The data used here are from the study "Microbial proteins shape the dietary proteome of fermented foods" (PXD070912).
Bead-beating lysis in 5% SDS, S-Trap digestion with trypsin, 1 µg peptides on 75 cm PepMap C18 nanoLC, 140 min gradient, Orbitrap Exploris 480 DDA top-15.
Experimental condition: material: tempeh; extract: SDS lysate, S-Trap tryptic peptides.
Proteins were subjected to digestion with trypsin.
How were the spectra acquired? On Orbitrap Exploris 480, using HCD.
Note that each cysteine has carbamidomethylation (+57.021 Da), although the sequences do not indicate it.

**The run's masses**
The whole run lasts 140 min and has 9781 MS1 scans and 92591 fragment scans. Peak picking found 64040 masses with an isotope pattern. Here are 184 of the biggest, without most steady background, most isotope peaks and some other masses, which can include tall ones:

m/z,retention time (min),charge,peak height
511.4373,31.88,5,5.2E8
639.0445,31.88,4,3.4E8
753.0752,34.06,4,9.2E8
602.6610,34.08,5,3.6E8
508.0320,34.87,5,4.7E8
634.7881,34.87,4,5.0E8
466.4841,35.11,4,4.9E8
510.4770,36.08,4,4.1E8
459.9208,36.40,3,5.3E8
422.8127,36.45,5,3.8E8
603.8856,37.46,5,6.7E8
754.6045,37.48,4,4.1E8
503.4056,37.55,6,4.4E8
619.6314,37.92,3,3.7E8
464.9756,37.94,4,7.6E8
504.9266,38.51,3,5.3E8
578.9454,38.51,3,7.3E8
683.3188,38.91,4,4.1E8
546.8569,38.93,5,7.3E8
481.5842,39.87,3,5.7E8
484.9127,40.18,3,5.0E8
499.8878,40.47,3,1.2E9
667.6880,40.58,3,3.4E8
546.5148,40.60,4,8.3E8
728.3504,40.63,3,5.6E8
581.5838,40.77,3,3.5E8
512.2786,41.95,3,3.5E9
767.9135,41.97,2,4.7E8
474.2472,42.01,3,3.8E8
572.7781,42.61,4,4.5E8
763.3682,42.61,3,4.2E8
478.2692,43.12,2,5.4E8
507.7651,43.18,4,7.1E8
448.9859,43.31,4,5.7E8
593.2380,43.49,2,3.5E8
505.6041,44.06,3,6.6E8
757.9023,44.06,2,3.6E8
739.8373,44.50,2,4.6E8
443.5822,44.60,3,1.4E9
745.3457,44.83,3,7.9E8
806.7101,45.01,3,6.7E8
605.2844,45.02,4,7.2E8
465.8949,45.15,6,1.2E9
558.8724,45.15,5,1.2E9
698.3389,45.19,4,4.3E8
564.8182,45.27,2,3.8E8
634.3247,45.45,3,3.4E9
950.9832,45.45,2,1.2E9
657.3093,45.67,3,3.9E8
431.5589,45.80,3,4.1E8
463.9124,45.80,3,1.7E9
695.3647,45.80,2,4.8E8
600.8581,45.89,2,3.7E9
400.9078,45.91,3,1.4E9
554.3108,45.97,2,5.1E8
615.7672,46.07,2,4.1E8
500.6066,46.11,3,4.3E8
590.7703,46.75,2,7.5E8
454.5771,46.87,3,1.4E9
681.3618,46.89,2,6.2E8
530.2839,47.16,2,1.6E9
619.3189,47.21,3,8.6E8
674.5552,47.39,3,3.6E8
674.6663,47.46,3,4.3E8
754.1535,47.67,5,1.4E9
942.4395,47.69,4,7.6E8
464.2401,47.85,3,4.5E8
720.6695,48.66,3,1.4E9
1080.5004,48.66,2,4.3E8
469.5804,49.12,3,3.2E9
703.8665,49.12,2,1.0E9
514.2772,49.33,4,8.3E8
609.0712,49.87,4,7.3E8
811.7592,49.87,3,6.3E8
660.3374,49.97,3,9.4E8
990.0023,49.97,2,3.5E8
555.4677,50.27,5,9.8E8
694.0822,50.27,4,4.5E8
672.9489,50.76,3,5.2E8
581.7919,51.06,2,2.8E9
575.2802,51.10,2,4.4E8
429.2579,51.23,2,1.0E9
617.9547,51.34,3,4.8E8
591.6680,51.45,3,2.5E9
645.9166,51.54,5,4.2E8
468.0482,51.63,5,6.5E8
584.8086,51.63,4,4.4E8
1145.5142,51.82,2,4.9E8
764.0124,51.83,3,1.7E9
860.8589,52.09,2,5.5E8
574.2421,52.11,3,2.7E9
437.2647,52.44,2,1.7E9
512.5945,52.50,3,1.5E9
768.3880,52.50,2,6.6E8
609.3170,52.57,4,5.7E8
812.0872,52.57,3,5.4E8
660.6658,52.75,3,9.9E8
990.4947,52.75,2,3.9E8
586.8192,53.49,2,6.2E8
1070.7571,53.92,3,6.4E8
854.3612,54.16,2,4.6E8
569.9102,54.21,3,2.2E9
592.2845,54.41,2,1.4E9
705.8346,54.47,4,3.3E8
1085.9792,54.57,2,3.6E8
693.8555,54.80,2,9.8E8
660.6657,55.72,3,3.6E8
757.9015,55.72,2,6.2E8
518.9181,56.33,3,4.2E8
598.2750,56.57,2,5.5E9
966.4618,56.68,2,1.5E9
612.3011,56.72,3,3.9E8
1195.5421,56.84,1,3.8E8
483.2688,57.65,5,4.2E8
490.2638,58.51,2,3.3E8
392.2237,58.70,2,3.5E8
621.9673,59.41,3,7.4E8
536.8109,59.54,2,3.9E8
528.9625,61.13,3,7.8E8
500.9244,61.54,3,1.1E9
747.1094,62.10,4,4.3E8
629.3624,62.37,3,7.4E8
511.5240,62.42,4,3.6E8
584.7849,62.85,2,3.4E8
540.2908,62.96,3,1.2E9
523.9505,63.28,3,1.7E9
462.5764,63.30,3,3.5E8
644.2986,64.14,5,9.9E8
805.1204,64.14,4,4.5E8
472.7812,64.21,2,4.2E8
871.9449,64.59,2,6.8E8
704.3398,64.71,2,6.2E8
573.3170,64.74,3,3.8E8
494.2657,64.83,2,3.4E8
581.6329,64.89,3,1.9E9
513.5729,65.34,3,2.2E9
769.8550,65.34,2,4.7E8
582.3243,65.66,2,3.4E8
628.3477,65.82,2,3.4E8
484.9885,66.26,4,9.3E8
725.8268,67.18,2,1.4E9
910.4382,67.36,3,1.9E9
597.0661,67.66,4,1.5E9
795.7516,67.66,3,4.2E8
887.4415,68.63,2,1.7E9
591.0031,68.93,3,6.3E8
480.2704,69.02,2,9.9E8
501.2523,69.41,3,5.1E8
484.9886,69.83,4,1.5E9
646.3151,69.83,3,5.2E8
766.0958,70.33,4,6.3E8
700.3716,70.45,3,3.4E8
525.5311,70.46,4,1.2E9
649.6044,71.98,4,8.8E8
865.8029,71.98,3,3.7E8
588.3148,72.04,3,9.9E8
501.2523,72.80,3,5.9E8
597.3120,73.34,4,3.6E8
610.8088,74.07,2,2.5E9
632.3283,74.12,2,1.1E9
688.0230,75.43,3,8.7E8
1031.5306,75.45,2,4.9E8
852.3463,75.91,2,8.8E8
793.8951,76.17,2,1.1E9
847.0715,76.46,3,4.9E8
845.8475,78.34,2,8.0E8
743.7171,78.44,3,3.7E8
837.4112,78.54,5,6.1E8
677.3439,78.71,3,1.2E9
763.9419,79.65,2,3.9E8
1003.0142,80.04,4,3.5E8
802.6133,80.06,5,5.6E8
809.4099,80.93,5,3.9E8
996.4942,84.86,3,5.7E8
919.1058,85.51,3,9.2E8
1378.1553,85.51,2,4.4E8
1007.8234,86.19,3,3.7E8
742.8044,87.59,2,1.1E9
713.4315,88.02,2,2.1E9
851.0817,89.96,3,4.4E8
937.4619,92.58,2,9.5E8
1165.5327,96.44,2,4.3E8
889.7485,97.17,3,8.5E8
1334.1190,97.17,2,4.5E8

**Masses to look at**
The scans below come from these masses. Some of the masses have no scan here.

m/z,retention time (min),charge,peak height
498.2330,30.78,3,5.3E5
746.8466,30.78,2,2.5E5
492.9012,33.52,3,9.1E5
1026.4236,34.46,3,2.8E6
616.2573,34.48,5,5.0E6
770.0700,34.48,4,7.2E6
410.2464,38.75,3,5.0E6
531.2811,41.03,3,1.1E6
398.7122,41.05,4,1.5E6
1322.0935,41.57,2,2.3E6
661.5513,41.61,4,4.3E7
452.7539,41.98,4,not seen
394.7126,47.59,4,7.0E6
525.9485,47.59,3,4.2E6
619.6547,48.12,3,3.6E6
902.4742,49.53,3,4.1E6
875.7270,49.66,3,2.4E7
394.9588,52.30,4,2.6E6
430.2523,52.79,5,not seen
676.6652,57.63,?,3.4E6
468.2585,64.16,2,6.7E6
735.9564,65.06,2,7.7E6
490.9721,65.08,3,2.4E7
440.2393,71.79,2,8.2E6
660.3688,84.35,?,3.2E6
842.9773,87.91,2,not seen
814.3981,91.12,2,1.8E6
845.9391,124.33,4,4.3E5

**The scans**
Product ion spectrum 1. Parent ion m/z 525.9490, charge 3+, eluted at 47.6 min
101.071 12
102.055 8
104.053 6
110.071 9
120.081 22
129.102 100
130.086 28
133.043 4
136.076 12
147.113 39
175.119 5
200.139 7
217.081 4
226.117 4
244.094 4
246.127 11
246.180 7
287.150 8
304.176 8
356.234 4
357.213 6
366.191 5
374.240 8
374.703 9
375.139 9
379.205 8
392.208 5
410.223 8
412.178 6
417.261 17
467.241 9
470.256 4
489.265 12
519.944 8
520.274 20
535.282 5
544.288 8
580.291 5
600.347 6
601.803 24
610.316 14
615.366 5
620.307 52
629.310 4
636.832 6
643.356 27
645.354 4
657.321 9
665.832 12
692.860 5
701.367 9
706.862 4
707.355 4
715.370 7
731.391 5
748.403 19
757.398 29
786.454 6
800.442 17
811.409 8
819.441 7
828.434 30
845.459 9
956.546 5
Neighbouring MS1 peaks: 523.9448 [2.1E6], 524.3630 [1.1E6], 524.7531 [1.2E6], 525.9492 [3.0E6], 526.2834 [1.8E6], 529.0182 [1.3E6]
Peak annotations: [(147.113, "y(1)"), (246.180, "y(2)"), (374.240, "y(3)"), (489.265, "y(4)"), (620.307, "y(5)"), (748.403, "y(6)"), (374.703, "y(6)++"), (819.441, "y(7)"), (410.223, "y(7)++"), (467.241, "y(8)++"), (580.291, "y(10)++"), (636.832, "y(11)++"), (304.176, "b(2)"), (417.261, "b(3)"), (643.356, "b(5)"), (757.398, "b(6)"), (379.205, "b(6)++"), (828.434, "b(7)"), (544.288, "b(9)++"), (601.803, "b(10)++"), (665.832, "b(11)++"), (715.370, "b(12)++"), (129.102, "y(1)-H2O"), (130.086, "y(1)-NH3"), (357.213, "y(3)-NH3"), (366.191, "y(6)-NH3++"), (287.150, "b(2)-NH3"), (811.409, "b(7)-NH3"), (470.256, "b(8)-NH3++"), (535.282, "b(9)-H2O++"), (657.321, "b(11)-NH3++"), (800.442, "a(7)"), (519.944, "precursor-H2O+++"), (520.274, "precursor-NH3+++"), (200.139, "int. AK"), (244.094, "int. EN"), (101.071, "Q immonium"), (102.055, "E immonium"), (104.053, "M immonium"), (120.081, "F immonium")]
Plausible peptides:
1. FRLPENAKMDQVK | 99%

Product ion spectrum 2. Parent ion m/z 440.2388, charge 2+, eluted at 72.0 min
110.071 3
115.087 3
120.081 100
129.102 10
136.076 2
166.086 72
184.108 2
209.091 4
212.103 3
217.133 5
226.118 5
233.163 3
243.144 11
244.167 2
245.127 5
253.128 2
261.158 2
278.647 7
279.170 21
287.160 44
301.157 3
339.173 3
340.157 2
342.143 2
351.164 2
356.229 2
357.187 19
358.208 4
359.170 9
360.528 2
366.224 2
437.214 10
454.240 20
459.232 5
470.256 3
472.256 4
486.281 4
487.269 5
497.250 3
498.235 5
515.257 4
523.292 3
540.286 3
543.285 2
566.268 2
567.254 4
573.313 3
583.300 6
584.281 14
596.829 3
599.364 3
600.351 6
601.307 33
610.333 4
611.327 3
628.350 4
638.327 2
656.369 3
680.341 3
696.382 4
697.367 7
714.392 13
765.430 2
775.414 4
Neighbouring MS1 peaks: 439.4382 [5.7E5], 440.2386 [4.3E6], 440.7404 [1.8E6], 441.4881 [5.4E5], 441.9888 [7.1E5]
Peak annotations: [(166.086, "y(1)"), (279.170, "y(2)"), (523.292, "y(4)"), (765.430, "y(6)"), (243.144, "b(2)"), (357.187, "b(3)"), (454.240, "b(4)"), (601.307, "b(5)"), (301.157, "b(5)++"), (714.392, "b(6)"), (261.158, "y(2)-H2O"), (226.118, "b(2)-NH3"), (339.173, "b(3)-H2O"), (340.157, "b(3)-NH3"), (437.214, "b(4)-NH3"), (583.300, "b(5)-H2O"), (584.281, "b(5)-NH3"), (696.382, "b(6)-H2O"), (697.367, "b(6)-NH3"), (573.313, "a(5)"), (184.108, "int. NP-CO"), (212.103, "int. NP"), (217.133, "int. PF-CO"), (245.127, "int. PF"), (359.170, "int. NPF"), (472.256, "int. NPFL"), (487.269, "int. KNPF"), (120.081, "F immonium")]
Plausible peptides:
1. NKNPFLF | 99%

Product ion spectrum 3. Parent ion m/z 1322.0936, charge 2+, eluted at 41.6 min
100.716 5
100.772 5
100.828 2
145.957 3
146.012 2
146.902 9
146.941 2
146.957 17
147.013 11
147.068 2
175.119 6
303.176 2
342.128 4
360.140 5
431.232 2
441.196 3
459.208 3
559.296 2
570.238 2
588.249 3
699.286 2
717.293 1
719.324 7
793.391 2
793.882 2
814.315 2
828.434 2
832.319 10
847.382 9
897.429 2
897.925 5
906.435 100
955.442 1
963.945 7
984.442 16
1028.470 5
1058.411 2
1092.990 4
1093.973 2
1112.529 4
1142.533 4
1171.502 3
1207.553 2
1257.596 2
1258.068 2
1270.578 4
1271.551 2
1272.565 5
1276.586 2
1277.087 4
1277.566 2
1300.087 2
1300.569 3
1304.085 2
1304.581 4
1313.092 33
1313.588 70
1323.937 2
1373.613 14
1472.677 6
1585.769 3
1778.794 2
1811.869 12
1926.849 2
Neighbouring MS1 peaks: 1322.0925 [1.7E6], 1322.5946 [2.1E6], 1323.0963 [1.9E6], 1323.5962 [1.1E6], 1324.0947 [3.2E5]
Peak annotations: [(175.119, "y(1)"), (303.176, "y(2)"), (431.232, "y(3)"), (559.296, "y(4)"), (719.324, "y(5)"), (847.382, "y(6)"), (984.442, "y(7)"), (1112.529, "y(8)"), (1272.565, "y(9)"), (1373.613, "y(10)"), (1472.677, "y(11)"), (1585.769, "y(12)"), (793.391, "y(12)++"), (1811.869, "y(14)"), (906.435, "y(14)++"), (963.945, "y(15)++"), (1028.470, "y(16)++"), (1092.990, "y(17)++"), (1142.533, "y(18)++"), (360.140, "b(3)"), (459.208, "b(4)"), (588.249, "b(5)"), (717.293, "b(6)"), (832.319, "b(7)"), (1058.411, "b(9)"), (1171.502, "b(10)"), (1270.578, "b(11)"), (897.429, "y(14)-H2O++"), (897.925, "y(14)-NH3++"), (955.442, "y(15)-NH3++"), (342.128, "b(3)-H2O"), (441.196, "b(4)-H2O"), (570.238, "b(5)-H2O"), (699.286, "b(6)-H2O"), (814.315, "b(7)-H2O"), (1778.794, "b(15)-H2O"), (1313.092, "precursor-H2O++"), (1313.588, "precursor-NH3++")]
Plausible peptides:
1. ETEVEEDPELVTCKHQCQQQR | 99%

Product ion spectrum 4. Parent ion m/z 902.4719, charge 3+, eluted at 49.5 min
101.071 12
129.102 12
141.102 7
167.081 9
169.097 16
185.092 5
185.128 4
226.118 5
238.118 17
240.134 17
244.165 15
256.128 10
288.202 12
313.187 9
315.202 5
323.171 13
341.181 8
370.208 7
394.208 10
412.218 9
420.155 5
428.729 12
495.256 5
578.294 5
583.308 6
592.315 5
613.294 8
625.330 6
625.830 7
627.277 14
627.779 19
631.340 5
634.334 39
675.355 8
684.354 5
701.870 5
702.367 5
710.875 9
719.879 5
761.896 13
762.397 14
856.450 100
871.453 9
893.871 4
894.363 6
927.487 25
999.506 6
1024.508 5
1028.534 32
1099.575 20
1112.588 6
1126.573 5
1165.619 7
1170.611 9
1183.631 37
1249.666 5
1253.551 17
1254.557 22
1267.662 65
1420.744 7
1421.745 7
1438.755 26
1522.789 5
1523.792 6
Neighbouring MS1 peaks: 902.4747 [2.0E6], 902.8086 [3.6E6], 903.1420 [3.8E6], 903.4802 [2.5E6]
Peak annotations: [(244.165, "y(2)"), (315.202, "y(3)"), (631.340, "y(6)"), (856.450, "y(8)"), (428.729, "y(8)++"), (927.487, "y(9)"), (1028.534, "y(10)"), (1099.575, "y(11)"), (1170.611, "y(12)"), (1267.662, "y(13)"), (634.334, "y(13)++"), (1522.789, "y(16)"), (761.896, "y(16)++"), (185.128, "b(2)"), (313.187, "b(3)"), (370.208, "b(4)"), (1112.588, "b(11)"), (1183.631, "b(12)"), (592.315, "b(12)++"), (684.354, "b(14)++"), (1438.755, "b(15)"), (719.879, "b(15)++"), (129.102, "y(1)-H2O"), (625.330, "y(13)-H2O++"), (1165.619, "b(12)-H2O"), (583.308, "b(12)-H2O++"), (675.355, "b(14)-H2O++"), (1420.744, "b(15)-H2O"), (710.875, "b(15)-H2O++"), (141.102, "int. AP-CO"), (167.081, "int. PS-H2O"), (169.097, "int. AP"), (185.092, "int. PS"), (226.118, "int. PQ"), (238.118, "int. APS-H2O"), (240.134, "int. APA"), (256.128, "int. APS"), (341.181, "int. PAAT"), (412.218, "int. PAATA"), (495.256, "int. PSAPAA"), (613.294, "int. PQSTQA"), (101.071, "Q immonium"), (625.830, "y(13)-H2O++ isotope"), (762.397, "y(16)++ isotope"), (1421.745, "b(15)-H2O isotope"), (1523.792, "y(16) isotope")]
Plausible peptides:
1. LAQGPIDKTSTAPSAPAATAPQSTQAPK | 99%

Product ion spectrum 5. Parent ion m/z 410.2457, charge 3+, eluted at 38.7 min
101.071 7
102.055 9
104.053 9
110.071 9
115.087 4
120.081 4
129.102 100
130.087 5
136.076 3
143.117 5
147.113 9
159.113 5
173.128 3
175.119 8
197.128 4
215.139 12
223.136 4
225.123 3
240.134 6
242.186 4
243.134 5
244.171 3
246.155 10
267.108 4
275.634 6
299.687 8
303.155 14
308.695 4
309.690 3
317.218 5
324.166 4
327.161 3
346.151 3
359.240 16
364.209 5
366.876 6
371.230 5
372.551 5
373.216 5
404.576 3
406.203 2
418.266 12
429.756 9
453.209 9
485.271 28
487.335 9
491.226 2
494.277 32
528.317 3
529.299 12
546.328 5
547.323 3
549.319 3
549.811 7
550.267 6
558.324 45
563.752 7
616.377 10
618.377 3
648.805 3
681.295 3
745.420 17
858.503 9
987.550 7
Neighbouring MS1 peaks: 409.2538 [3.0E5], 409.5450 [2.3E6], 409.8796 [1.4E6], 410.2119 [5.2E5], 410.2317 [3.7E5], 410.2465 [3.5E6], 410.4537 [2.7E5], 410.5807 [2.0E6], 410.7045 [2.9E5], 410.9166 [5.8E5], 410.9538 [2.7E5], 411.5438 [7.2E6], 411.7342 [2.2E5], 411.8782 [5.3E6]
Peak annotations: [(175.119, "y(1)"), (246.155, "y(2)"), (359.240, "y(3)"), (487.335, "y(4)"), (244.171, "y(4)++"), (616.377, "y(5)"), (308.695, "y(5)++"), (745.420, "y(6)"), (373.216, "y(6)++"), (858.503, "y(7)"), (429.756, "y(7)++"), (987.550, "y(8)"), (494.277, "y(8)++"), (558.324, "y(9)++"), (372.551, "y(9)+++"), (242.186, "b(2)"), (371.230, "b(3)"), (299.687, "y(5)-H2O++"), (364.209, "y(6)-H2O++"), (485.271, "y(8)-H2O++"), (549.319, "y(9)-H2O++"), (549.811, "y(9)-NH3++"), (215.139, "int. EI-CO"), (225.123, "int. EI-H2O"), (243.134, "int. EI"), (102.055, "E immonium")]
Plausible peptides:
1. LKEIEEKLAR | 99%
Likely also present: SVHEPMQTGLK, charge 3, m/z 409.54; its peaks: y(1) 147.113, y(3) 317.218, b(3) 324.166, y(4) 418.266, b(4) 453.209, y(5) 546.328

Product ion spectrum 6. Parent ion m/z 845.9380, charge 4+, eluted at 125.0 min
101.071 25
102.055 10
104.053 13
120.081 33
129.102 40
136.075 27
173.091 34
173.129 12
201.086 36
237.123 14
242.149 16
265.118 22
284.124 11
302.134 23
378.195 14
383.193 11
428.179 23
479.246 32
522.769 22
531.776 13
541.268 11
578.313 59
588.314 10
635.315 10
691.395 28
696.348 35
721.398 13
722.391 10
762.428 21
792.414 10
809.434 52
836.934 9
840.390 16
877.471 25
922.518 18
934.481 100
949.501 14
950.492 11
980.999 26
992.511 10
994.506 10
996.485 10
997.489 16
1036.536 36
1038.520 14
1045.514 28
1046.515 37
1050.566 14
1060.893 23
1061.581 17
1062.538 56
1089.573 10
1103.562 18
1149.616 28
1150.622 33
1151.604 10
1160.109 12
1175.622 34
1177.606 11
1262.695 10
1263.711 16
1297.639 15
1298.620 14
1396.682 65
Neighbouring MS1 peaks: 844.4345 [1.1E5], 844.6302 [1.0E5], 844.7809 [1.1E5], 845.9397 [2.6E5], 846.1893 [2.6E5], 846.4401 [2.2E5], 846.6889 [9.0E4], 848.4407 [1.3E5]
Peak annotations: [(950.492, "y(8)"), (1103.562, "y(19)++"), (1160.109, "y(20)++"), (265.118, "b(2)"), (1062.538, "b(10)"), (531.776, "b(10)++"), (1175.622, "b(11)"), (588.314, "b(11)++"), (1262.695, "b(12)"), (1297.639, "b(23)++"), (129.102, "y(1)-H2O"), (1045.514, "b(10)-NH3"), (522.769, "b(10)-H2O++"), (237.123, "a(2)"), (101.071, "Q immonium"), (104.053, "M immonium"), (136.075, "Y immonium"), (1046.515, "b(10)-NH3 isotope")]
Plausible peptides:
1. TYARLVSSSPLSWLHRSIMGSTYNGMPQLK | 60%

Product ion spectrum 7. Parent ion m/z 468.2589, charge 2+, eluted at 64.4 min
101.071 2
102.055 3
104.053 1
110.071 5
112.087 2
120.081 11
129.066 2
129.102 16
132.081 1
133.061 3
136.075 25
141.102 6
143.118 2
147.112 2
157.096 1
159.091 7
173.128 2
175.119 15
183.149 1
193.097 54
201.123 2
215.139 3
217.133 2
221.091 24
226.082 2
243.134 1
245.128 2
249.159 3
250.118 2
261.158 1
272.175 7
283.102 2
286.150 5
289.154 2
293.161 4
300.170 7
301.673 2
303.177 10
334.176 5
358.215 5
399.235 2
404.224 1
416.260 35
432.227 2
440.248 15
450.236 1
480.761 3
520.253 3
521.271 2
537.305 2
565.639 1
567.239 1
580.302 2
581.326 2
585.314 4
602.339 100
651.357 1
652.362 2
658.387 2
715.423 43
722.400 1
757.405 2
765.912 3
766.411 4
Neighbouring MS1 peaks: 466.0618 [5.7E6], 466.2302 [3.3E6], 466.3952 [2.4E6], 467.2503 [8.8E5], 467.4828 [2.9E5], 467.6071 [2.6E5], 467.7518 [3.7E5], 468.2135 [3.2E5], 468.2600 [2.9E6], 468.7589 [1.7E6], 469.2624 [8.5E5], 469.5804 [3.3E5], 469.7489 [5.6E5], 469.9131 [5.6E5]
Peak annotations: [(175.119, "y(1)"), (303.177, "y(2)"), (416.260, "y(3)"), (602.339, "y(4)"), (301.673, "y(4)++"), (715.423, "y(5)"), (358.215, "y(5)++"), (221.091, "b(2)"), (334.176, "b(3)"), (520.253, "b(4)"), (286.150, "y(2)-NH3"), (399.235, "y(3)-NH3"), (585.314, "y(4)-NH3"), (293.161, "y(4)-NH3++"), (193.097, "a(2)"), (272.175, "int. IW-CO"), (300.170, "int. IW"), (101.071, "Q immonium"), (112.087, "R-NH3 immonium"), (136.075, "Y immonium"), (159.091, "W immonium")]
Plausible peptides:
1. GYIWIQR | 98%

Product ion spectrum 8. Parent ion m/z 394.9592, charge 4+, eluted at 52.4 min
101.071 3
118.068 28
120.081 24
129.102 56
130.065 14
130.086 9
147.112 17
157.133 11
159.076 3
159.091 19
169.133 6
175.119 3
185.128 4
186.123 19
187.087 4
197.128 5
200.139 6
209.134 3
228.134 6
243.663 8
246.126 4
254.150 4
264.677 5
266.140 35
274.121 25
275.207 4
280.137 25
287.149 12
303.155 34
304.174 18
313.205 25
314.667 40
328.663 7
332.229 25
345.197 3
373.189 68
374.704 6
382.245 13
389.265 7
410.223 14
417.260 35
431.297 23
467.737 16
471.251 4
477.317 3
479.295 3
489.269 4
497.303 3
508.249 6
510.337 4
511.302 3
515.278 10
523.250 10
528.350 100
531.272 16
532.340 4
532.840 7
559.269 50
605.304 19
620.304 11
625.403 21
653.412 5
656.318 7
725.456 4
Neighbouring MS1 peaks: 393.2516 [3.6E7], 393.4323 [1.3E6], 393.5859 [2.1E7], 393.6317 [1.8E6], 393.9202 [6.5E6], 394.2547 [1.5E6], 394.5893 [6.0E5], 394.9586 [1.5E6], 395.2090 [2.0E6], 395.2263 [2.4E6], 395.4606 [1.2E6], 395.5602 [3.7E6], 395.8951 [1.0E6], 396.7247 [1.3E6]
Against scan 1, the neutral mass is about 0.98 Da heavier. The peaks in common include scan 1's b(2), b(3), y(1), y(4), y(5), y(6)++ and y(7)++. Shifted by that mass, divided by the ion's charge: scan 1's y(8)++ to 467.737.
Peak annotations: [(147.112, "y(1)"), (489.269, "y(4)"), (620.304, "y(5)"), (374.704, "y(6)++"), (410.223, "y(7)++"), (467.737, "y(8)++"), (304.174, "b(2)"), (417.260, "b(3)"), (209.134, "b(3)++"), (129.102, "y(1)-H2O"), (130.086, "y(1)-NH3"), (471.251, "y(4)-H2O"), (523.250, "y(9)-H2O++"), (287.149, "b(2)-NH3"), (389.265, "a(3)"), (101.071, "Q immonium"), (120.081, "F immonium")]
Plausible peptides:
1. FRLPEN(deam)AKMDQVK | 98%

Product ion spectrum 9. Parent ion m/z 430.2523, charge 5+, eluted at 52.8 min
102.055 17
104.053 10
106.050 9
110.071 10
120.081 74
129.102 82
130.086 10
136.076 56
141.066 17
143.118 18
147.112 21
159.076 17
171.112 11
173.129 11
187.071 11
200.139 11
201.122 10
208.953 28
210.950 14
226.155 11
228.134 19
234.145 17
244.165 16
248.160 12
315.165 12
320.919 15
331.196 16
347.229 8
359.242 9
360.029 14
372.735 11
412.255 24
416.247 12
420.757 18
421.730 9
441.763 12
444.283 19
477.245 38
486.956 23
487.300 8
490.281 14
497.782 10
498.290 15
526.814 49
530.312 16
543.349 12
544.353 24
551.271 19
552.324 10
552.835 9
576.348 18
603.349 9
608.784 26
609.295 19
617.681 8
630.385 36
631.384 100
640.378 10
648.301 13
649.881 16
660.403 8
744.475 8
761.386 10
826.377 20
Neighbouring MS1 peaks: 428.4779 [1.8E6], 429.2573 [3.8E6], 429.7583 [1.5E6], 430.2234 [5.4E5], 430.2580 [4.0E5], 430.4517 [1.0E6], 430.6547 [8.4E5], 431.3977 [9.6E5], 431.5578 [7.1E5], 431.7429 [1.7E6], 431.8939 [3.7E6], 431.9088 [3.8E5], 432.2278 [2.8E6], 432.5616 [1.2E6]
Peak annotations: [(147.112, "y(1)"), (248.160, "y(2)"), (347.229, "y(3)"), (640.378, "y(6)"), (441.763, "y(8)++"), (526.814, "y(10)++"), (576.348, "y(11)++"), (649.881, "y(12)++"), (617.681, "y(18)+++"), (129.102, "y(1)-H2O"), (130.086, "y(1)-NH3"), (110.071, "H immonium"), (120.081, "F immonium")]
Plausible peptides:
1. APKPPSTGLFVGLNKGHVVTK | 90%

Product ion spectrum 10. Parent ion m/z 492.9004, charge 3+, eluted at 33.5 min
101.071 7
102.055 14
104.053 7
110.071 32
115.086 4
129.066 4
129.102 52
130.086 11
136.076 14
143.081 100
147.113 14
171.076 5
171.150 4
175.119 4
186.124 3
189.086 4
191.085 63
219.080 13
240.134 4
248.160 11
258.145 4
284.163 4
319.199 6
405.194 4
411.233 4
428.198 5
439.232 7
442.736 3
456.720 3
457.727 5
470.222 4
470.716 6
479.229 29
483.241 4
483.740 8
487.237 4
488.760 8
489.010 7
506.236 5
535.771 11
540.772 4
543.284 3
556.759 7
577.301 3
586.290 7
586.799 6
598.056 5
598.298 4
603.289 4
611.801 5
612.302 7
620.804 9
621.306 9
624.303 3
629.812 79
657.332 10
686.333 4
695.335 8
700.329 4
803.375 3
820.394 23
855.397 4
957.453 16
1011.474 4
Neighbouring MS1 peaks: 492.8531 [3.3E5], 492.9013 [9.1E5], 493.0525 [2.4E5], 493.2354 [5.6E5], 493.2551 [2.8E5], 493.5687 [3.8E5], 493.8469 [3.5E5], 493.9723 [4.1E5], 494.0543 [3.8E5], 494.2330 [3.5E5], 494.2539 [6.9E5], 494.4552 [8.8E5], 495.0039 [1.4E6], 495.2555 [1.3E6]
Peak annotations: [(147.113, "y(1)"), (248.160, "y(2)"), (319.199, "y(3)"), (543.284, "y(5)"), (657.332, "y(6)"), (820.394, "y(7)"), (957.453, "y(8)"), (479.229, "y(8)++"), (535.771, "y(9)++"), (586.290, "y(10)++"), (629.812, "y(11)++"), (695.335, "y(12)++"), (219.080, "b(2)"), (129.102, "y(1)-H2O"), (130.086, "y(1)-NH3"), (439.232, "y(4)-NH3"), (803.375, "y(7)-NH3"), (470.222, "y(8)-H2O++"), (470.716, "y(8)-NH3++"), (620.804, "y(11)-H2O++"), (686.333, "y(12)-H2O++"), (191.085, "a(2)"), (171.076, "int. ST-H2O"), (189.086, "int. ST"), (104.053, "M immonium"), (110.071, "H immonium"), (136.076, "Y immonium"), (621.306, "y(11)-H2O++ isotope")]
Plausible peptides:
1. SMSTIHYNSHATK | 99%

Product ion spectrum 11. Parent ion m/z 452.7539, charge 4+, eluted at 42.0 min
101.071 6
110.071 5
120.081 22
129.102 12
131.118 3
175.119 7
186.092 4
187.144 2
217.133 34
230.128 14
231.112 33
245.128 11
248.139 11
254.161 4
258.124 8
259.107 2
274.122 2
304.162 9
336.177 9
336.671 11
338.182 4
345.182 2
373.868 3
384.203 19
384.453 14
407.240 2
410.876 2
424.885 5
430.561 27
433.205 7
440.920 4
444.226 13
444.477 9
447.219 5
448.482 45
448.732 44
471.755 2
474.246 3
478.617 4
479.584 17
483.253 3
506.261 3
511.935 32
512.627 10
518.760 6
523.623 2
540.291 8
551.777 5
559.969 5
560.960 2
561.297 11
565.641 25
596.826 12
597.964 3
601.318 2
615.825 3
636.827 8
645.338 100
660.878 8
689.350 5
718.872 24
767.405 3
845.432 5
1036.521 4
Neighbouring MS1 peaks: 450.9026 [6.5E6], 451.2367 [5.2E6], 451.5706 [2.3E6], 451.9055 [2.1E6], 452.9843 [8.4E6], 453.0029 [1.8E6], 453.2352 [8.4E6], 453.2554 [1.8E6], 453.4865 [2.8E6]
Peak annotations: [(175.119, "y(1)"), (433.205, "b(4)"), (561.297, "b(5)"), (689.350, "b(6)"), (345.182, "b(6)++"), (596.826, "b(10)++"), (478.617, "b(12)+++"), (259.107, "b(2)-H2O"), (336.177, "b(6)-H2O++"), (336.671, "b(6)-NH3++"), (101.071, "Q immonium"), (120.081, "F immonium")]
Plausible peptides:
1. EFVGKQKVFELKEAR | 45%

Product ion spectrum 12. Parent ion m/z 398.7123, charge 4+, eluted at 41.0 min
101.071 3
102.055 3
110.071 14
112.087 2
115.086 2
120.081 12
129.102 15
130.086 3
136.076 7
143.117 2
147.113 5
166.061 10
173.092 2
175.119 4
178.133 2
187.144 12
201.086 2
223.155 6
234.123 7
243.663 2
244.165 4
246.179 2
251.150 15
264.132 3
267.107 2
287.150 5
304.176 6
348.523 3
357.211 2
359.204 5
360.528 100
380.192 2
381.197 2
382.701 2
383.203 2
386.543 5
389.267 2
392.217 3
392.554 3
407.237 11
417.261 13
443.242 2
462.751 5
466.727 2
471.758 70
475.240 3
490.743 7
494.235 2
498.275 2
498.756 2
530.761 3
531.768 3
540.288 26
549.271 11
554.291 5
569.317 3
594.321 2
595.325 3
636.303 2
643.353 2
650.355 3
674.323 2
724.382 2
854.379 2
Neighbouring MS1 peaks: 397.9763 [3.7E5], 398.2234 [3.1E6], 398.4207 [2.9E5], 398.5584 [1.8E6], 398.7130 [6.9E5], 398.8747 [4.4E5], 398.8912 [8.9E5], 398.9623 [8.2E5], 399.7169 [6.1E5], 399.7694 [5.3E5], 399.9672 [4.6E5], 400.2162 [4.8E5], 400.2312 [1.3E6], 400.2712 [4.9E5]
Against scan 1, the neutral mass is about 15.99 Da heavier. Recurring here: scan 1's b(2), b(3), b(5), y(1) and y(2). Shifted by that mass, divided by the ion's charge: that scan's y(5) to 636.303, y(6)++ to 382.701, y(8)++ to 475.240.
Peak annotations: [(147.113, "y(1)"), (246.179, "y(2)"), (636.303, "y(5)"), (382.701, "y(6)++"), (475.240, "y(8)++"), (304.176, "b(2)"), (417.261, "b(3)"), (643.353, "b(5)"), (129.102, "y(1)-H2O"), (130.086, "y(1)-NH3"), (357.211, "y(3)-NH3"), (443.242, "y(8)-CH4SO++"), (466.727, "y(8)-NH3++"), (530.761, "y(9)-H2O++"), (287.150, "b(2)-NH3"), (389.267, "a(3)"), (101.071, "Q immonium"), (102.055, "E immonium"), (112.087, "R-NH3 immonium"), (120.081, "F immonium")]
Plausible peptides:
1. FRLPENAKM(ox)DQVK | 90%

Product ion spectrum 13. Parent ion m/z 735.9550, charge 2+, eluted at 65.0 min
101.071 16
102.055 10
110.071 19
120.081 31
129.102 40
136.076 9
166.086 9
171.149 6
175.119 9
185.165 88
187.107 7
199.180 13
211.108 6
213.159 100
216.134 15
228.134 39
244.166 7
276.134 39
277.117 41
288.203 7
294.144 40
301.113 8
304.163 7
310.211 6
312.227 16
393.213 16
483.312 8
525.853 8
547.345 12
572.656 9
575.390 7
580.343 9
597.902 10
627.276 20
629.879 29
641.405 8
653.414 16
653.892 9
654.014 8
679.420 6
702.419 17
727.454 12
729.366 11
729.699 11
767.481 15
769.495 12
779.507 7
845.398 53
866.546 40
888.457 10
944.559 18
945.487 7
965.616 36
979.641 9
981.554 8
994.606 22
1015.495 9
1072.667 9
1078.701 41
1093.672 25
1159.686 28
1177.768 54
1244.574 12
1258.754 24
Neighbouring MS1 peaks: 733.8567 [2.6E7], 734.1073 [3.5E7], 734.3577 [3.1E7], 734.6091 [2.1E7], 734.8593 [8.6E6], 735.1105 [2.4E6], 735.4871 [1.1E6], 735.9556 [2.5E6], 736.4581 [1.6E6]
Peak annotations: [(166.086, "y(1)"), (294.144, "y(2)"), (393.213, "y(3)"), (702.419, "y(6)"), (944.559, "y(8)"), (1159.686, "y(10)"), (580.343, "y(10)++"), (1258.754, "y(11)"), (629.879, "y(11)++"), (679.420, "y(12)++"), (213.159, "b(2)"), (312.227, "b(3)"), (641.405, "b(6)"), (769.495, "b(7)"), (866.546, "b(8)"), (979.641, "b(9)"), (1078.701, "b(10)"), (1177.768, "b(11)"), (653.414, "b(12)++"), (276.134, "y(2)-H2O"), (277.117, "y(2)-NH3"), (185.165, "a(2)"), (187.107, "int. VS"), (216.134, "int. SK"), (228.134, "int. VQ"), (310.211, "int. PLV"), (101.071, "Q immonium"), (120.081, "F immonium")]
Plausible peptides:
1. LVVSKNKPLVVQF | 99%

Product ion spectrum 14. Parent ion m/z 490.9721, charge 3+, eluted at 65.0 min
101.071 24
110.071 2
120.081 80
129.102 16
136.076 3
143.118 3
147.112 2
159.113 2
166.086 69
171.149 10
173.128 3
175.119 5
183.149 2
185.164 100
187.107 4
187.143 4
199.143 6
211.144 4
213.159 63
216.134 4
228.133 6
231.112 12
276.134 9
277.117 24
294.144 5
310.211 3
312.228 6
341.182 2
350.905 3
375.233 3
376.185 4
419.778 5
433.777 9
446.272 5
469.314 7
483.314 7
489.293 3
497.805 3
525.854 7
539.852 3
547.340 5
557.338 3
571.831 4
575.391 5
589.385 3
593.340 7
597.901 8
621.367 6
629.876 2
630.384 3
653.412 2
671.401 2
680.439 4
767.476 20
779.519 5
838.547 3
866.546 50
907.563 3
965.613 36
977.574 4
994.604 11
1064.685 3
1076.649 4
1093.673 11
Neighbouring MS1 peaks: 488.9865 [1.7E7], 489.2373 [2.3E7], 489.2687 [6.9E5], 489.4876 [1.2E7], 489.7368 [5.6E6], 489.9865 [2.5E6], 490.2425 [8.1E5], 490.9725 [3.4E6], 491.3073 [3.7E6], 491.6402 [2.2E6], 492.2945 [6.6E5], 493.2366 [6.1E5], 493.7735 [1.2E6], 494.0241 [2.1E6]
The same neutral mass as scan 13, at another charge and at about the same time. Recurring here: that scan's b(2), b(3), b(8), b(12)++, y(1), y(2) and y(11)++.
Peak annotations: [(166.086, "y(1)"), (294.144, "y(2)"), (629.876, "y(11)++"), (213.159, "b(2)"), (312.228, "b(3)"), (866.546, "b(8)"), (433.777, "b(8)++"), (539.852, "b(10)++"), (589.385, "b(11)++"), (653.412, "b(12)++"), (276.134, "y(2)-H2O"), (277.117, "y(2)-NH3"), (376.185, "y(3)-NH3"), (571.831, "y(10)-NH3++"), (621.367, "y(11)-NH3++"), (185.164, "a(2)"), (838.547, "a(8)"), (159.113, "int. VS-CO"), (171.149, "int. VV-CO"), (183.149, "int. PL-CO"), (187.107, "int. VS"), (199.143, "int. VV"), (211.144, "int. PL"), (216.134, "int. SK"), (228.133, "int. VQ"), (310.211, "int. PLV"), (101.071, "Q immonium"), (120.081, "F immonium"), (630.384, "y(11)++ isotope")]
Plausible peptides:
1. LVVSKNKPLVVQF | 98%

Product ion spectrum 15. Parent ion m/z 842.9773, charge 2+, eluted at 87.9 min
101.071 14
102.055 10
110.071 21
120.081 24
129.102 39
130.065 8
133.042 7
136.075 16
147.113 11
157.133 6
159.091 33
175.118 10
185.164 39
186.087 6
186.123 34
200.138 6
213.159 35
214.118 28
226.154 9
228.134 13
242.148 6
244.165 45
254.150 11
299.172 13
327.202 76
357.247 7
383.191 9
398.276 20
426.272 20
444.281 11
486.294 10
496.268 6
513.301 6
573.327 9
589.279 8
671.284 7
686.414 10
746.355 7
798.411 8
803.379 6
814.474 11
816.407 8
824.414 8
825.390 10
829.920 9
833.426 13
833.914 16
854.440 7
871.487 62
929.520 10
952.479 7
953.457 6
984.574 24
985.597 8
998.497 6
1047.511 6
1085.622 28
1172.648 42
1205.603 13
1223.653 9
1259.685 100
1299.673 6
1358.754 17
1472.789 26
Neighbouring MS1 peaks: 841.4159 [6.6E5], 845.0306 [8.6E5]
Peak annotations: [(147.113, "y(1)"), (244.165, "y(2)"), (357.247, "y(3)"), (444.281, "y(4)"), (573.327, "y(5)"), (686.414, "y(6)"), (984.574, "y(9)"), (1085.622, "y(10)"), (1172.648, "y(11)"), (1259.685, "y(12)"), (1358.754, "y(13)"), (1472.789, "y(14)"), (213.159, "b(2)"), (327.202, "b(3)"), (426.272, "b(4)"), (513.301, "b(5)"), (814.474, "b(8)"), (871.487, "b(9)"), (129.102, "y(1)-H2O"), (226.154, "y(2)-H2O"), (496.268, "b(5)-NH3"), (1223.653, "b(12)-H2O"), (185.164, "a(2)"), (398.276, "a(4)"), (186.087, "int. GQ"), (186.123, "int. VN-CO"), (214.118, "int. VN"), (242.148, "int. QL"), (299.172, "int. LGQ"), (101.071, "Q immonium"), (102.055, "E immonium")]
Plausible peptides:
1. IVNVSSTLGQLESLPK | 99%

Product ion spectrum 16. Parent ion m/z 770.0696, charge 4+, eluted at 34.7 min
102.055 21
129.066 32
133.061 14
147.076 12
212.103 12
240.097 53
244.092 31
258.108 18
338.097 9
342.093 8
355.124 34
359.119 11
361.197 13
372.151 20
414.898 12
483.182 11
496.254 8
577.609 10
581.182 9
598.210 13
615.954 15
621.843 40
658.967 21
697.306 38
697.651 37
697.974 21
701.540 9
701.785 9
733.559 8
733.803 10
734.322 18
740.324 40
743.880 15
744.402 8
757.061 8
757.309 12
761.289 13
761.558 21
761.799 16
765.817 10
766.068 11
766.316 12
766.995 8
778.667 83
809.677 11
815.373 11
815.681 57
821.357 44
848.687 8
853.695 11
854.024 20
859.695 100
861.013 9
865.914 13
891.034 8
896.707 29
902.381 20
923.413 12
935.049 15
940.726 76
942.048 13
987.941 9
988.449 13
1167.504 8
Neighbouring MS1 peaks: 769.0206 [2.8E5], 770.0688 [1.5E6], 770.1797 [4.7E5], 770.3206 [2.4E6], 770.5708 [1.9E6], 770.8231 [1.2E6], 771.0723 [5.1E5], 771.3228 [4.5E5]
Peak annotations: [(361.197, "y(2)"), (621.843, "y(9)++"), (414.898, "y(9)+++"), (743.880, "y(11)++"), (496.254, "y(11)+++"), (865.914, "y(13)++"), (577.609, "y(13)+++"), (615.954, "y(14)+++"), (987.941, "y(15)++"), (658.967, "y(15)+++"), (697.306, "y(16)+++"), (740.324, "y(17)+++"), (1167.504, "y(18)++"), (778.667, "y(18)+++"), (821.357, "y(19)+++"), (859.695, "y(20)+++"), (902.381, "y(21)+++"), (940.726, "y(22)+++"), (258.108, "b(2)"), (240.097, "b(2)-H2O"), (355.124, "b(3)-H2O"), (483.182, "b(4)-H2O"), (598.210, "b(5)-H2O"), (102.055, "a(1)"), (765.817, "precursor-NH3++++"), (244.092, "int. QD"), (359.119, "int. DQD"), (372.151, "int. QDQ"), (766.068, "precursor-NH3++++ isotope"), (766.316, "precursor-NH3++++ 2nd isotope"), (988.449, "y(15)++ isotope")]
Plausible peptides:
1. EQDQDQDEDEDEDEDQPRKSREWR | 99%

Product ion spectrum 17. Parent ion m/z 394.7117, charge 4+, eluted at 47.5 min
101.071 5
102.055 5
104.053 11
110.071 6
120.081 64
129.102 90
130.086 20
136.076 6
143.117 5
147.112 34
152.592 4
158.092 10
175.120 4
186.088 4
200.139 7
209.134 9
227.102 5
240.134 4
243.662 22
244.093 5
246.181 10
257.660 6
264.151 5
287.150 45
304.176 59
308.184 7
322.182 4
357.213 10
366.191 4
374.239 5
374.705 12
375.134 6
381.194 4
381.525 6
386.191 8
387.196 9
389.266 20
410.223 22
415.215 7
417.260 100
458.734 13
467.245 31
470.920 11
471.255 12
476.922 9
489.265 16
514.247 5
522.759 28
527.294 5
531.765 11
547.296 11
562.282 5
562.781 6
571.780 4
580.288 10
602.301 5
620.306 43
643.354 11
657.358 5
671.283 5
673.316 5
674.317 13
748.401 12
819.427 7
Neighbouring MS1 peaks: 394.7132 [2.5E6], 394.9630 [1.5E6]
Same neutral mass as scan 1, in a different charge state and at about the same time. Recurring here: scan 1's y(3), y(4), y(5), y(6), y(6)++, y(7)++, y(8)++ and y(10)++.
Peak annotations: [(147.112, "y(1)"), (246.181, "y(2)"), (374.239, "y(3)"), (489.265, "y(4)"), (620.306, "y(5)"), (748.401, "y(6)"), (374.705, "y(6)++"), (410.223, "y(7)++"), (467.245, "y(8)++"), (531.765, "y(9)++"), (580.288, "y(10)++"), (387.196, "y(10)+++"), (476.922, "y(12)+++"), (304.176, "b(2)"), (152.592, "b(2)++"), (417.260, "b(3)"), (209.134, "b(3)++"), (257.660, "b(4)++"), (643.354, "b(5)"), (322.182, "b(5)++"), (129.102, "y(1)-H2O"), (130.086, "y(1)-NH3"), (357.213, "y(3)-NH3"), (471.255, "y(4)-H2O"), (602.301, "y(5)-H2O"), (366.191, "y(6)-NH3++"), (458.734, "y(8)-NH3++"), (522.759, "y(9)-H2O++"), (571.780, "y(10)-NH3++"), (287.150, "b(2)-NH3"), (389.266, "a(3)"), (158.092, "int. NA-CO"), (186.088, "int. NA"), (200.139, "int. AK"), (227.102, "int. PE"), (244.093, "int. EN"), (375.134, "int. MDQ"), (101.071, "Q immonium"), (102.055, "E immonium"), (104.053, "M immonium"), (120.081, "F immonium")]
Plausible peptides:
1. FRLPENAKMDQVK | 99%

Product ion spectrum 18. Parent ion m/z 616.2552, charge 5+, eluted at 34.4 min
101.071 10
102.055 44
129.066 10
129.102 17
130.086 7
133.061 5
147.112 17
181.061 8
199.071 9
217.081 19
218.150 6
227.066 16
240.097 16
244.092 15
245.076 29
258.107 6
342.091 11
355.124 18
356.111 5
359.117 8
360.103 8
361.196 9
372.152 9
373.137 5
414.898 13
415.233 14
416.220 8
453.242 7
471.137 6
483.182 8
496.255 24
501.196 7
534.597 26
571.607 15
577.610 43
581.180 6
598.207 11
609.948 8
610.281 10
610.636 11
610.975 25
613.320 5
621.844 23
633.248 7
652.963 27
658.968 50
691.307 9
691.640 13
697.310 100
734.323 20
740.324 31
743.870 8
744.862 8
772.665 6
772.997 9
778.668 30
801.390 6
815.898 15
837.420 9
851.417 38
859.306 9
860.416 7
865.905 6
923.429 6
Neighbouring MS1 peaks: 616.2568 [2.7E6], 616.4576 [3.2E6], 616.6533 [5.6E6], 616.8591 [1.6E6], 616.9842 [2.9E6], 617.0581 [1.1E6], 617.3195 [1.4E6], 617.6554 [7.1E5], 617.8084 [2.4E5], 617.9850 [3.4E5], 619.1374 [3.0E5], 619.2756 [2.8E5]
Same neutral mass as scan 16, at another charge and at about the same time. Recurring here: that scan's y(11)++, y(11)+++, y(13)++, y(13)+++, y(15)+++, y(16)+++, y(17)+++ and y(18)+++.
Peak annotations: [(361.196, "y(2)"), (621.844, "y(9)++"), (414.898, "y(9)+++"), (453.242, "y(10)+++"), (743.870, "y(11)++"), (496.255, "y(11)+++"), (801.390, "y(12)++"), (534.597, "y(12)+++"), (865.905, "y(13)++"), (577.610, "y(13)+++"), (923.429, "y(14)++"), (658.968, "y(15)+++"), (697.310, "y(16)+++"), (740.324, "y(17)+++"), (778.668, "y(18)+++"), (258.107, "b(2)"), (373.137, "b(3)"), (501.196, "b(4)"), (859.306, "b(7)"), (240.097, "b(2)-H2O"), (355.124, "b(3)-H2O"), (356.111, "b(3)-NH3"), (483.182, "b(4)-H2O"), (598.207, "b(5)-H2O"), (102.055, "a(1)"), (217.081, "int. DE-CO"), (227.066, "int. DE-H2O"), (244.092, "int. QD"), (245.076, "int. DE"), (342.091, "int. DED-H2O"), (359.117, "int. DQD"), (360.103, "int. DED"), (372.152, "int. QDQ"), (101.071, "Q immonium"), (415.233, "y(9)+++ isotope")]
Plausible peptides:
1. EQDQDQDEDEDEDEDQPRKSREWR | 99%

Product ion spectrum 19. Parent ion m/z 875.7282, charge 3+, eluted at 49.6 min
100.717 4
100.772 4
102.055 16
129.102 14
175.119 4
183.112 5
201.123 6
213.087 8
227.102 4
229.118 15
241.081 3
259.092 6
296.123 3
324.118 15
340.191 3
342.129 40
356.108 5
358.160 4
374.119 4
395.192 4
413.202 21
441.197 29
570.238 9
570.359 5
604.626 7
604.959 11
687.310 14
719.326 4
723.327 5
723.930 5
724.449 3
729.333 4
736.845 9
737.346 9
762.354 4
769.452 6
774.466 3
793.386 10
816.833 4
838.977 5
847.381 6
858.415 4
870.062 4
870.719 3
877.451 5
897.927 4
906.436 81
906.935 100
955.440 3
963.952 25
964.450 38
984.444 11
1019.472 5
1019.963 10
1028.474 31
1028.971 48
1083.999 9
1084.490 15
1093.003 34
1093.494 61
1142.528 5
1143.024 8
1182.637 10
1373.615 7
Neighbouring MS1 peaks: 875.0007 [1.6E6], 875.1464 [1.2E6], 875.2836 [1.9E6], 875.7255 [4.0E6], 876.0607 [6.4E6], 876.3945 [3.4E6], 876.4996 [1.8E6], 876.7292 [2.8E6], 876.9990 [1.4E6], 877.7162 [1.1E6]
Peak annotations: [(175.119, "y(1)"), (719.326, "y(5)"), (847.381, "y(6)"), (984.444, "y(7)"), (1373.615, "y(10)"), (687.310, "y(10)++"), (736.845, "y(11)++"), (793.386, "y(12)++"), (906.436, "y(14)++"), (963.952, "y(15)++"), (1028.474, "y(16)++"), (1093.003, "y(17)++"), (1142.528, "y(18)++"), (213.087, "b(2)"), (342.129, "b(3)"), (441.197, "b(4)"), (570.238, "b(5)"), (897.927, "y(14)-NH3++"), (955.440, "y(15)-NH3++"), (1019.472, "y(16)-H2O++"), (1019.963, "y(16)-NH3++"), (1084.490, "y(17)-NH3++"), (324.118, "b(3)-H2O"), (102.055, "a(1)"), (413.202, "a(4)"), (183.112, "int. VT-H2O"), (201.123, "int. VT"), (227.102, "int. PE"), (229.118, "int. EV"), (241.081, "int. EE-H2O"), (259.092, "int. EE"), (356.108, "int. EED-H2O"), (358.160, "int. EVE"), (374.119, "int. EED"), (737.346, "y(11)++ isotope"), (906.935, "y(14)++ isotope"), (964.450, "y(15)++ isotope"), (1028.971, "y(16)++ isotope"), (1143.024, "y(18)++ isotope")]
Plausible peptides:
1. ET(-h2o)EVEEDPELVTCKHQCQQQR | 45%
2. ETE(-h2o)VEEDPELVTCKHQCQQQR | 25%
3. E(-h2o)TEVEEDPELVTCKHQCQQQR | 20%

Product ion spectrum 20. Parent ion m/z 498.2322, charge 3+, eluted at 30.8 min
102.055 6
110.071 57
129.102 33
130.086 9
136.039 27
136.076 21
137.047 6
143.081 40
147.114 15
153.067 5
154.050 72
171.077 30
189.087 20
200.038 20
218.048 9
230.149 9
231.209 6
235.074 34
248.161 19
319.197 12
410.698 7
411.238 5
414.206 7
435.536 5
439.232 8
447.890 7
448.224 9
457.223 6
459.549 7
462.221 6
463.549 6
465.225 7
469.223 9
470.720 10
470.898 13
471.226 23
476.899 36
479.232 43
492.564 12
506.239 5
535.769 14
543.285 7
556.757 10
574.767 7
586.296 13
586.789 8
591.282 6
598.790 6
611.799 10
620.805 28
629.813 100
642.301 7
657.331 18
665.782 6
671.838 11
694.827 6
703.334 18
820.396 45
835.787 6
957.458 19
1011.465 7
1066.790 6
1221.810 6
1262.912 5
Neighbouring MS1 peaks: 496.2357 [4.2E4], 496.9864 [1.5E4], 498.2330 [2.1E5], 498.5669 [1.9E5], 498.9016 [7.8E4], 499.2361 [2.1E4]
Compared with scan 10, this peptide measures about 16.00 Da heavier. Shared peaks include scan 10's y(5), y(6), y(7), y(8), y(8)++, y(9)++, y(10)++ and y(11)++. Shifted by that mass, divided by the ion's charge: that scan's b(2) to 235.074, y(12)++ to 703.334.
Peak annotations: [(147.114, "y(1)"), (248.161, "y(2)"), (319.197, "y(3)"), (543.285, "y(5)"), (657.331, "y(6)"), (820.396, "y(7)"), (410.698, "y(7)++"), (957.458, "y(8)"), (479.232, "y(8)++"), (535.769, "y(9)++"), (586.296, "y(10)++"), (629.813, "y(11)++"), (703.334, "y(12)++"), (469.223, "y(12)+++"), (235.074, "b(2)"), (129.102, "y(1)-H2O"), (130.086, "y(1)-NH3"), (230.149, "y(2)-H2O"), (439.232, "y(4)-NH3"), (470.720, "y(8)-NH3++"), (620.805, "y(11)-H2O++"), (694.827, "y(12)-NH3++"), (171.077, "b(2)-CH4SO"), (476.899, "precursor-CH4SO+++"), (492.564, "precursor-NH3+++"), (189.087, "int. ST"), (110.071, "H immonium"), (136.076, "Y immonium")]
Plausible peptides:
1. SM(ox)STIHYNSHATK | 99%

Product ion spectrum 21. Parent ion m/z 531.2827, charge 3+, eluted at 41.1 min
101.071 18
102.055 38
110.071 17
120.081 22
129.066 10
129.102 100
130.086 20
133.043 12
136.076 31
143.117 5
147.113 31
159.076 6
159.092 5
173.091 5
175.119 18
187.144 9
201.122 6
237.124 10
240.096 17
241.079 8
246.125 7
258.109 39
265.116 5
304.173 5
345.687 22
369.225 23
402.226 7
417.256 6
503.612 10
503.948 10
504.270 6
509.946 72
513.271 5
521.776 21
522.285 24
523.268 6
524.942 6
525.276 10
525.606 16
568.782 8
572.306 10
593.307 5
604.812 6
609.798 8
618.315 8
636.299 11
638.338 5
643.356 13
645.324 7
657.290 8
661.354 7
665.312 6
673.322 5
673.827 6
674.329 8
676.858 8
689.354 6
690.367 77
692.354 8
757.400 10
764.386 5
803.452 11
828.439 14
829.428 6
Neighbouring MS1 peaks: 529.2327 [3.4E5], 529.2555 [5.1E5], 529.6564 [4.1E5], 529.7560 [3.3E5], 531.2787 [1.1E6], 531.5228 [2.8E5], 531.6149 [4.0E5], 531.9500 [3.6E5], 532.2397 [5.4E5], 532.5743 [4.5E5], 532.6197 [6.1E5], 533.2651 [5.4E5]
The same neutral mass as scan 12, at another charge and at about the same time. Recurring here: scan 12's b(2), b(3), b(5), y(1) and y(5).
Peak annotations: [(147.113, "y(1)"), (636.299, "y(5)"), (764.386, "y(6)"), (304.173, "b(2)"), (417.256, "b(3)"), (643.356, "b(5)"), (757.400, "b(6)"), (828.439, "b(7)"), (609.798, "b(10)++"), (673.827, "b(11)++"), (129.102, "y(1)-H2O"), (130.086, "y(1)-NH3"), (665.312, "b(11)-NH3++"), (509.946, "precursor-CH4SO+++"), (525.276, "precursor-H2O+++"), (525.606, "precursor-NH3+++"), (101.071, "Q immonium"), (102.055, "E immonium"), (120.081, "F immonium"), (674.329, "b(11)++ isotope")]
Plausible peptides:
1. FRLPENAKM(ox)DQVK | 90%

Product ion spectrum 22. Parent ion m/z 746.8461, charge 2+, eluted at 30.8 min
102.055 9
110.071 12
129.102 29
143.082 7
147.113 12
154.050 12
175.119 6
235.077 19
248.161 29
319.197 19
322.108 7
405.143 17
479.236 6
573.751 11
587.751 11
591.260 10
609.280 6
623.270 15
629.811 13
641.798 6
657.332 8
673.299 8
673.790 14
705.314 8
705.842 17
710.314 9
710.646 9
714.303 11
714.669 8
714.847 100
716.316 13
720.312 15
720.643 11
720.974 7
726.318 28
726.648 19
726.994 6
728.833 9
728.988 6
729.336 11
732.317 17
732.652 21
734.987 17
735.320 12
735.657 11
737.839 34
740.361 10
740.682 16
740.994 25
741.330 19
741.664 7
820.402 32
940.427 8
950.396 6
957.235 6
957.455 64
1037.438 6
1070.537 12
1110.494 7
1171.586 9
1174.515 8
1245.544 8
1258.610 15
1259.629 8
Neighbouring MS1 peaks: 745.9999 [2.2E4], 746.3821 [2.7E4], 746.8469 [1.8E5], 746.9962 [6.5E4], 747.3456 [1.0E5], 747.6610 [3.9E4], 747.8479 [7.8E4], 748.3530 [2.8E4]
Same neutral mass as scan 20, at another charge and at about the same time. Recurring here: scan 20's y(1), y(2), y(3), y(6), y(7), y(8), y(8)++ and y(11)++.
Peak annotations: [(147.113, "y(1)"), (248.161, "y(2)"), (319.197, "y(3)"), (657.332, "y(6)"), (820.402, "y(7)"), (957.455, "y(8)"), (479.236, "y(8)++"), (1070.537, "y(9)"), (1171.586, "y(10)"), (1258.610, "y(11)"), (629.811, "y(11)++"), (235.077, "b(2)"), (322.108, "b(3)"), (673.299, "b(6)"), (950.396, "b(8)"), (1037.438, "b(9)"), (587.751, "b(10)++"), (1245.544, "b(11)"), (623.270, "b(11)++"), (673.790, "b(12)++"), (129.102, "y(1)-H2O"), (940.427, "y(8)-NH3"), (405.143, "b(4)-H2O"), (1110.494, "b(10)-CH4SO"), (714.847, "precursor-CH4SO++"), (737.839, "precursor-H2O++"), (110.071, "H immonium")]
Plausible peptides:
1. SM(ox)STIHYNSHATK | 99%

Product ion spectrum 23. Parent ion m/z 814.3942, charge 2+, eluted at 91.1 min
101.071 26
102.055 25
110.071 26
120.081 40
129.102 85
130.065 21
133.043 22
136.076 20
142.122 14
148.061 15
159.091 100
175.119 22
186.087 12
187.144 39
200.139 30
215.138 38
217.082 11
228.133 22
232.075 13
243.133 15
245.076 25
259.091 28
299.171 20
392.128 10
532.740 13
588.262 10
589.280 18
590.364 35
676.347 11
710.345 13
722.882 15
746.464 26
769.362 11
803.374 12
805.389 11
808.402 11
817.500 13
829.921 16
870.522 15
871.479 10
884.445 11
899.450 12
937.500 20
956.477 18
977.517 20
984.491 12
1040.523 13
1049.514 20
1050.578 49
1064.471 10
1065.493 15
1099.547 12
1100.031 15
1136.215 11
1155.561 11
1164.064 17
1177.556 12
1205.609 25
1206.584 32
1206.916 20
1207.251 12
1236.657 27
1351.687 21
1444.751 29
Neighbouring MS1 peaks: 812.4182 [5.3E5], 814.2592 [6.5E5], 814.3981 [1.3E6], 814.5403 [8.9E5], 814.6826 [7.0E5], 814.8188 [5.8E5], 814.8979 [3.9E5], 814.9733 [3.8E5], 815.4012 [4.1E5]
Peak annotations: [(148.061, "y(1)"), (392.128, "y(3)"), (937.500, "b(9)"), (1050.578, "b(10)"), (1236.657, "b(11)"), (1351.687, "b(12)"), (676.347, "b(12)++"), (259.091, "y(2)-H2O"), (228.133, "a(3)"), (805.389, "precursor-H2O++"), (102.055, "E immonium"), (159.091, "W immonium")]
Plausible peptides:
1. GPTKPLLDDLWDEE | 90%

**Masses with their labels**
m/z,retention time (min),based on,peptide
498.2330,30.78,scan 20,SM(ox)STIHYNSHATK
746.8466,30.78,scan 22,SM(ox)STIHYNSHATK
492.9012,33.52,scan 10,SMSTIHYNSHATK
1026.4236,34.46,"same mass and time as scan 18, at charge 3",EQDQDQDEDEDEDEDQPRKSREWR
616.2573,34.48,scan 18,EQDQDQDEDEDEDEDQPRKSREWR
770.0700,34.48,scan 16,EQDQDQDEDEDEDEDQPRKSREWR
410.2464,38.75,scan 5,LKEIEEKLAR
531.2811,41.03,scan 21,FRLPENAKM(ox)DQVK
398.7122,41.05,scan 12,FRLPENAKM(ox)DQVK
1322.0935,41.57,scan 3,ETEVEEDPELVTCKHQCQQQR
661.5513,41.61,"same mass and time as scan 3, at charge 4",ETEVEEDPELVTCKHQCQQQR
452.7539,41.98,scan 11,EFVGKQKVFELKEAR (only a guess)
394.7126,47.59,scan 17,FRLPENAKMDQVK
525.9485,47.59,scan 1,FRLPENAKMDQVK
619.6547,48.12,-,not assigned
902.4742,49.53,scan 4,LAQGPIDKTSTAPSAPAATAPQSTQAPK
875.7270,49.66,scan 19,ET(-h2o)EVEEDPELVTCKHQCQQQR (site uncertain)
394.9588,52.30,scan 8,FRLPEN(deam)AKMDQVK
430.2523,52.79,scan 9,APKPPSTGLFVGLNKGHVVTK
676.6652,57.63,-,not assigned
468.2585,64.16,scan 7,GYIWIQR
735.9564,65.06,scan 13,LVVSKNKPLVVQF
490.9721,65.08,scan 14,LVVSKNKPLVVQF
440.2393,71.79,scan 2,NKNPFLF
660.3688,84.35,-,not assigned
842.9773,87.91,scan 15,IVNVSSTLGQLESLPK
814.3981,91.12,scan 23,GPTKPLLDDLWDEE
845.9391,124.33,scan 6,TYARLVSSSPLSWLHRSIMGSTYNGMPQLK (uncertain)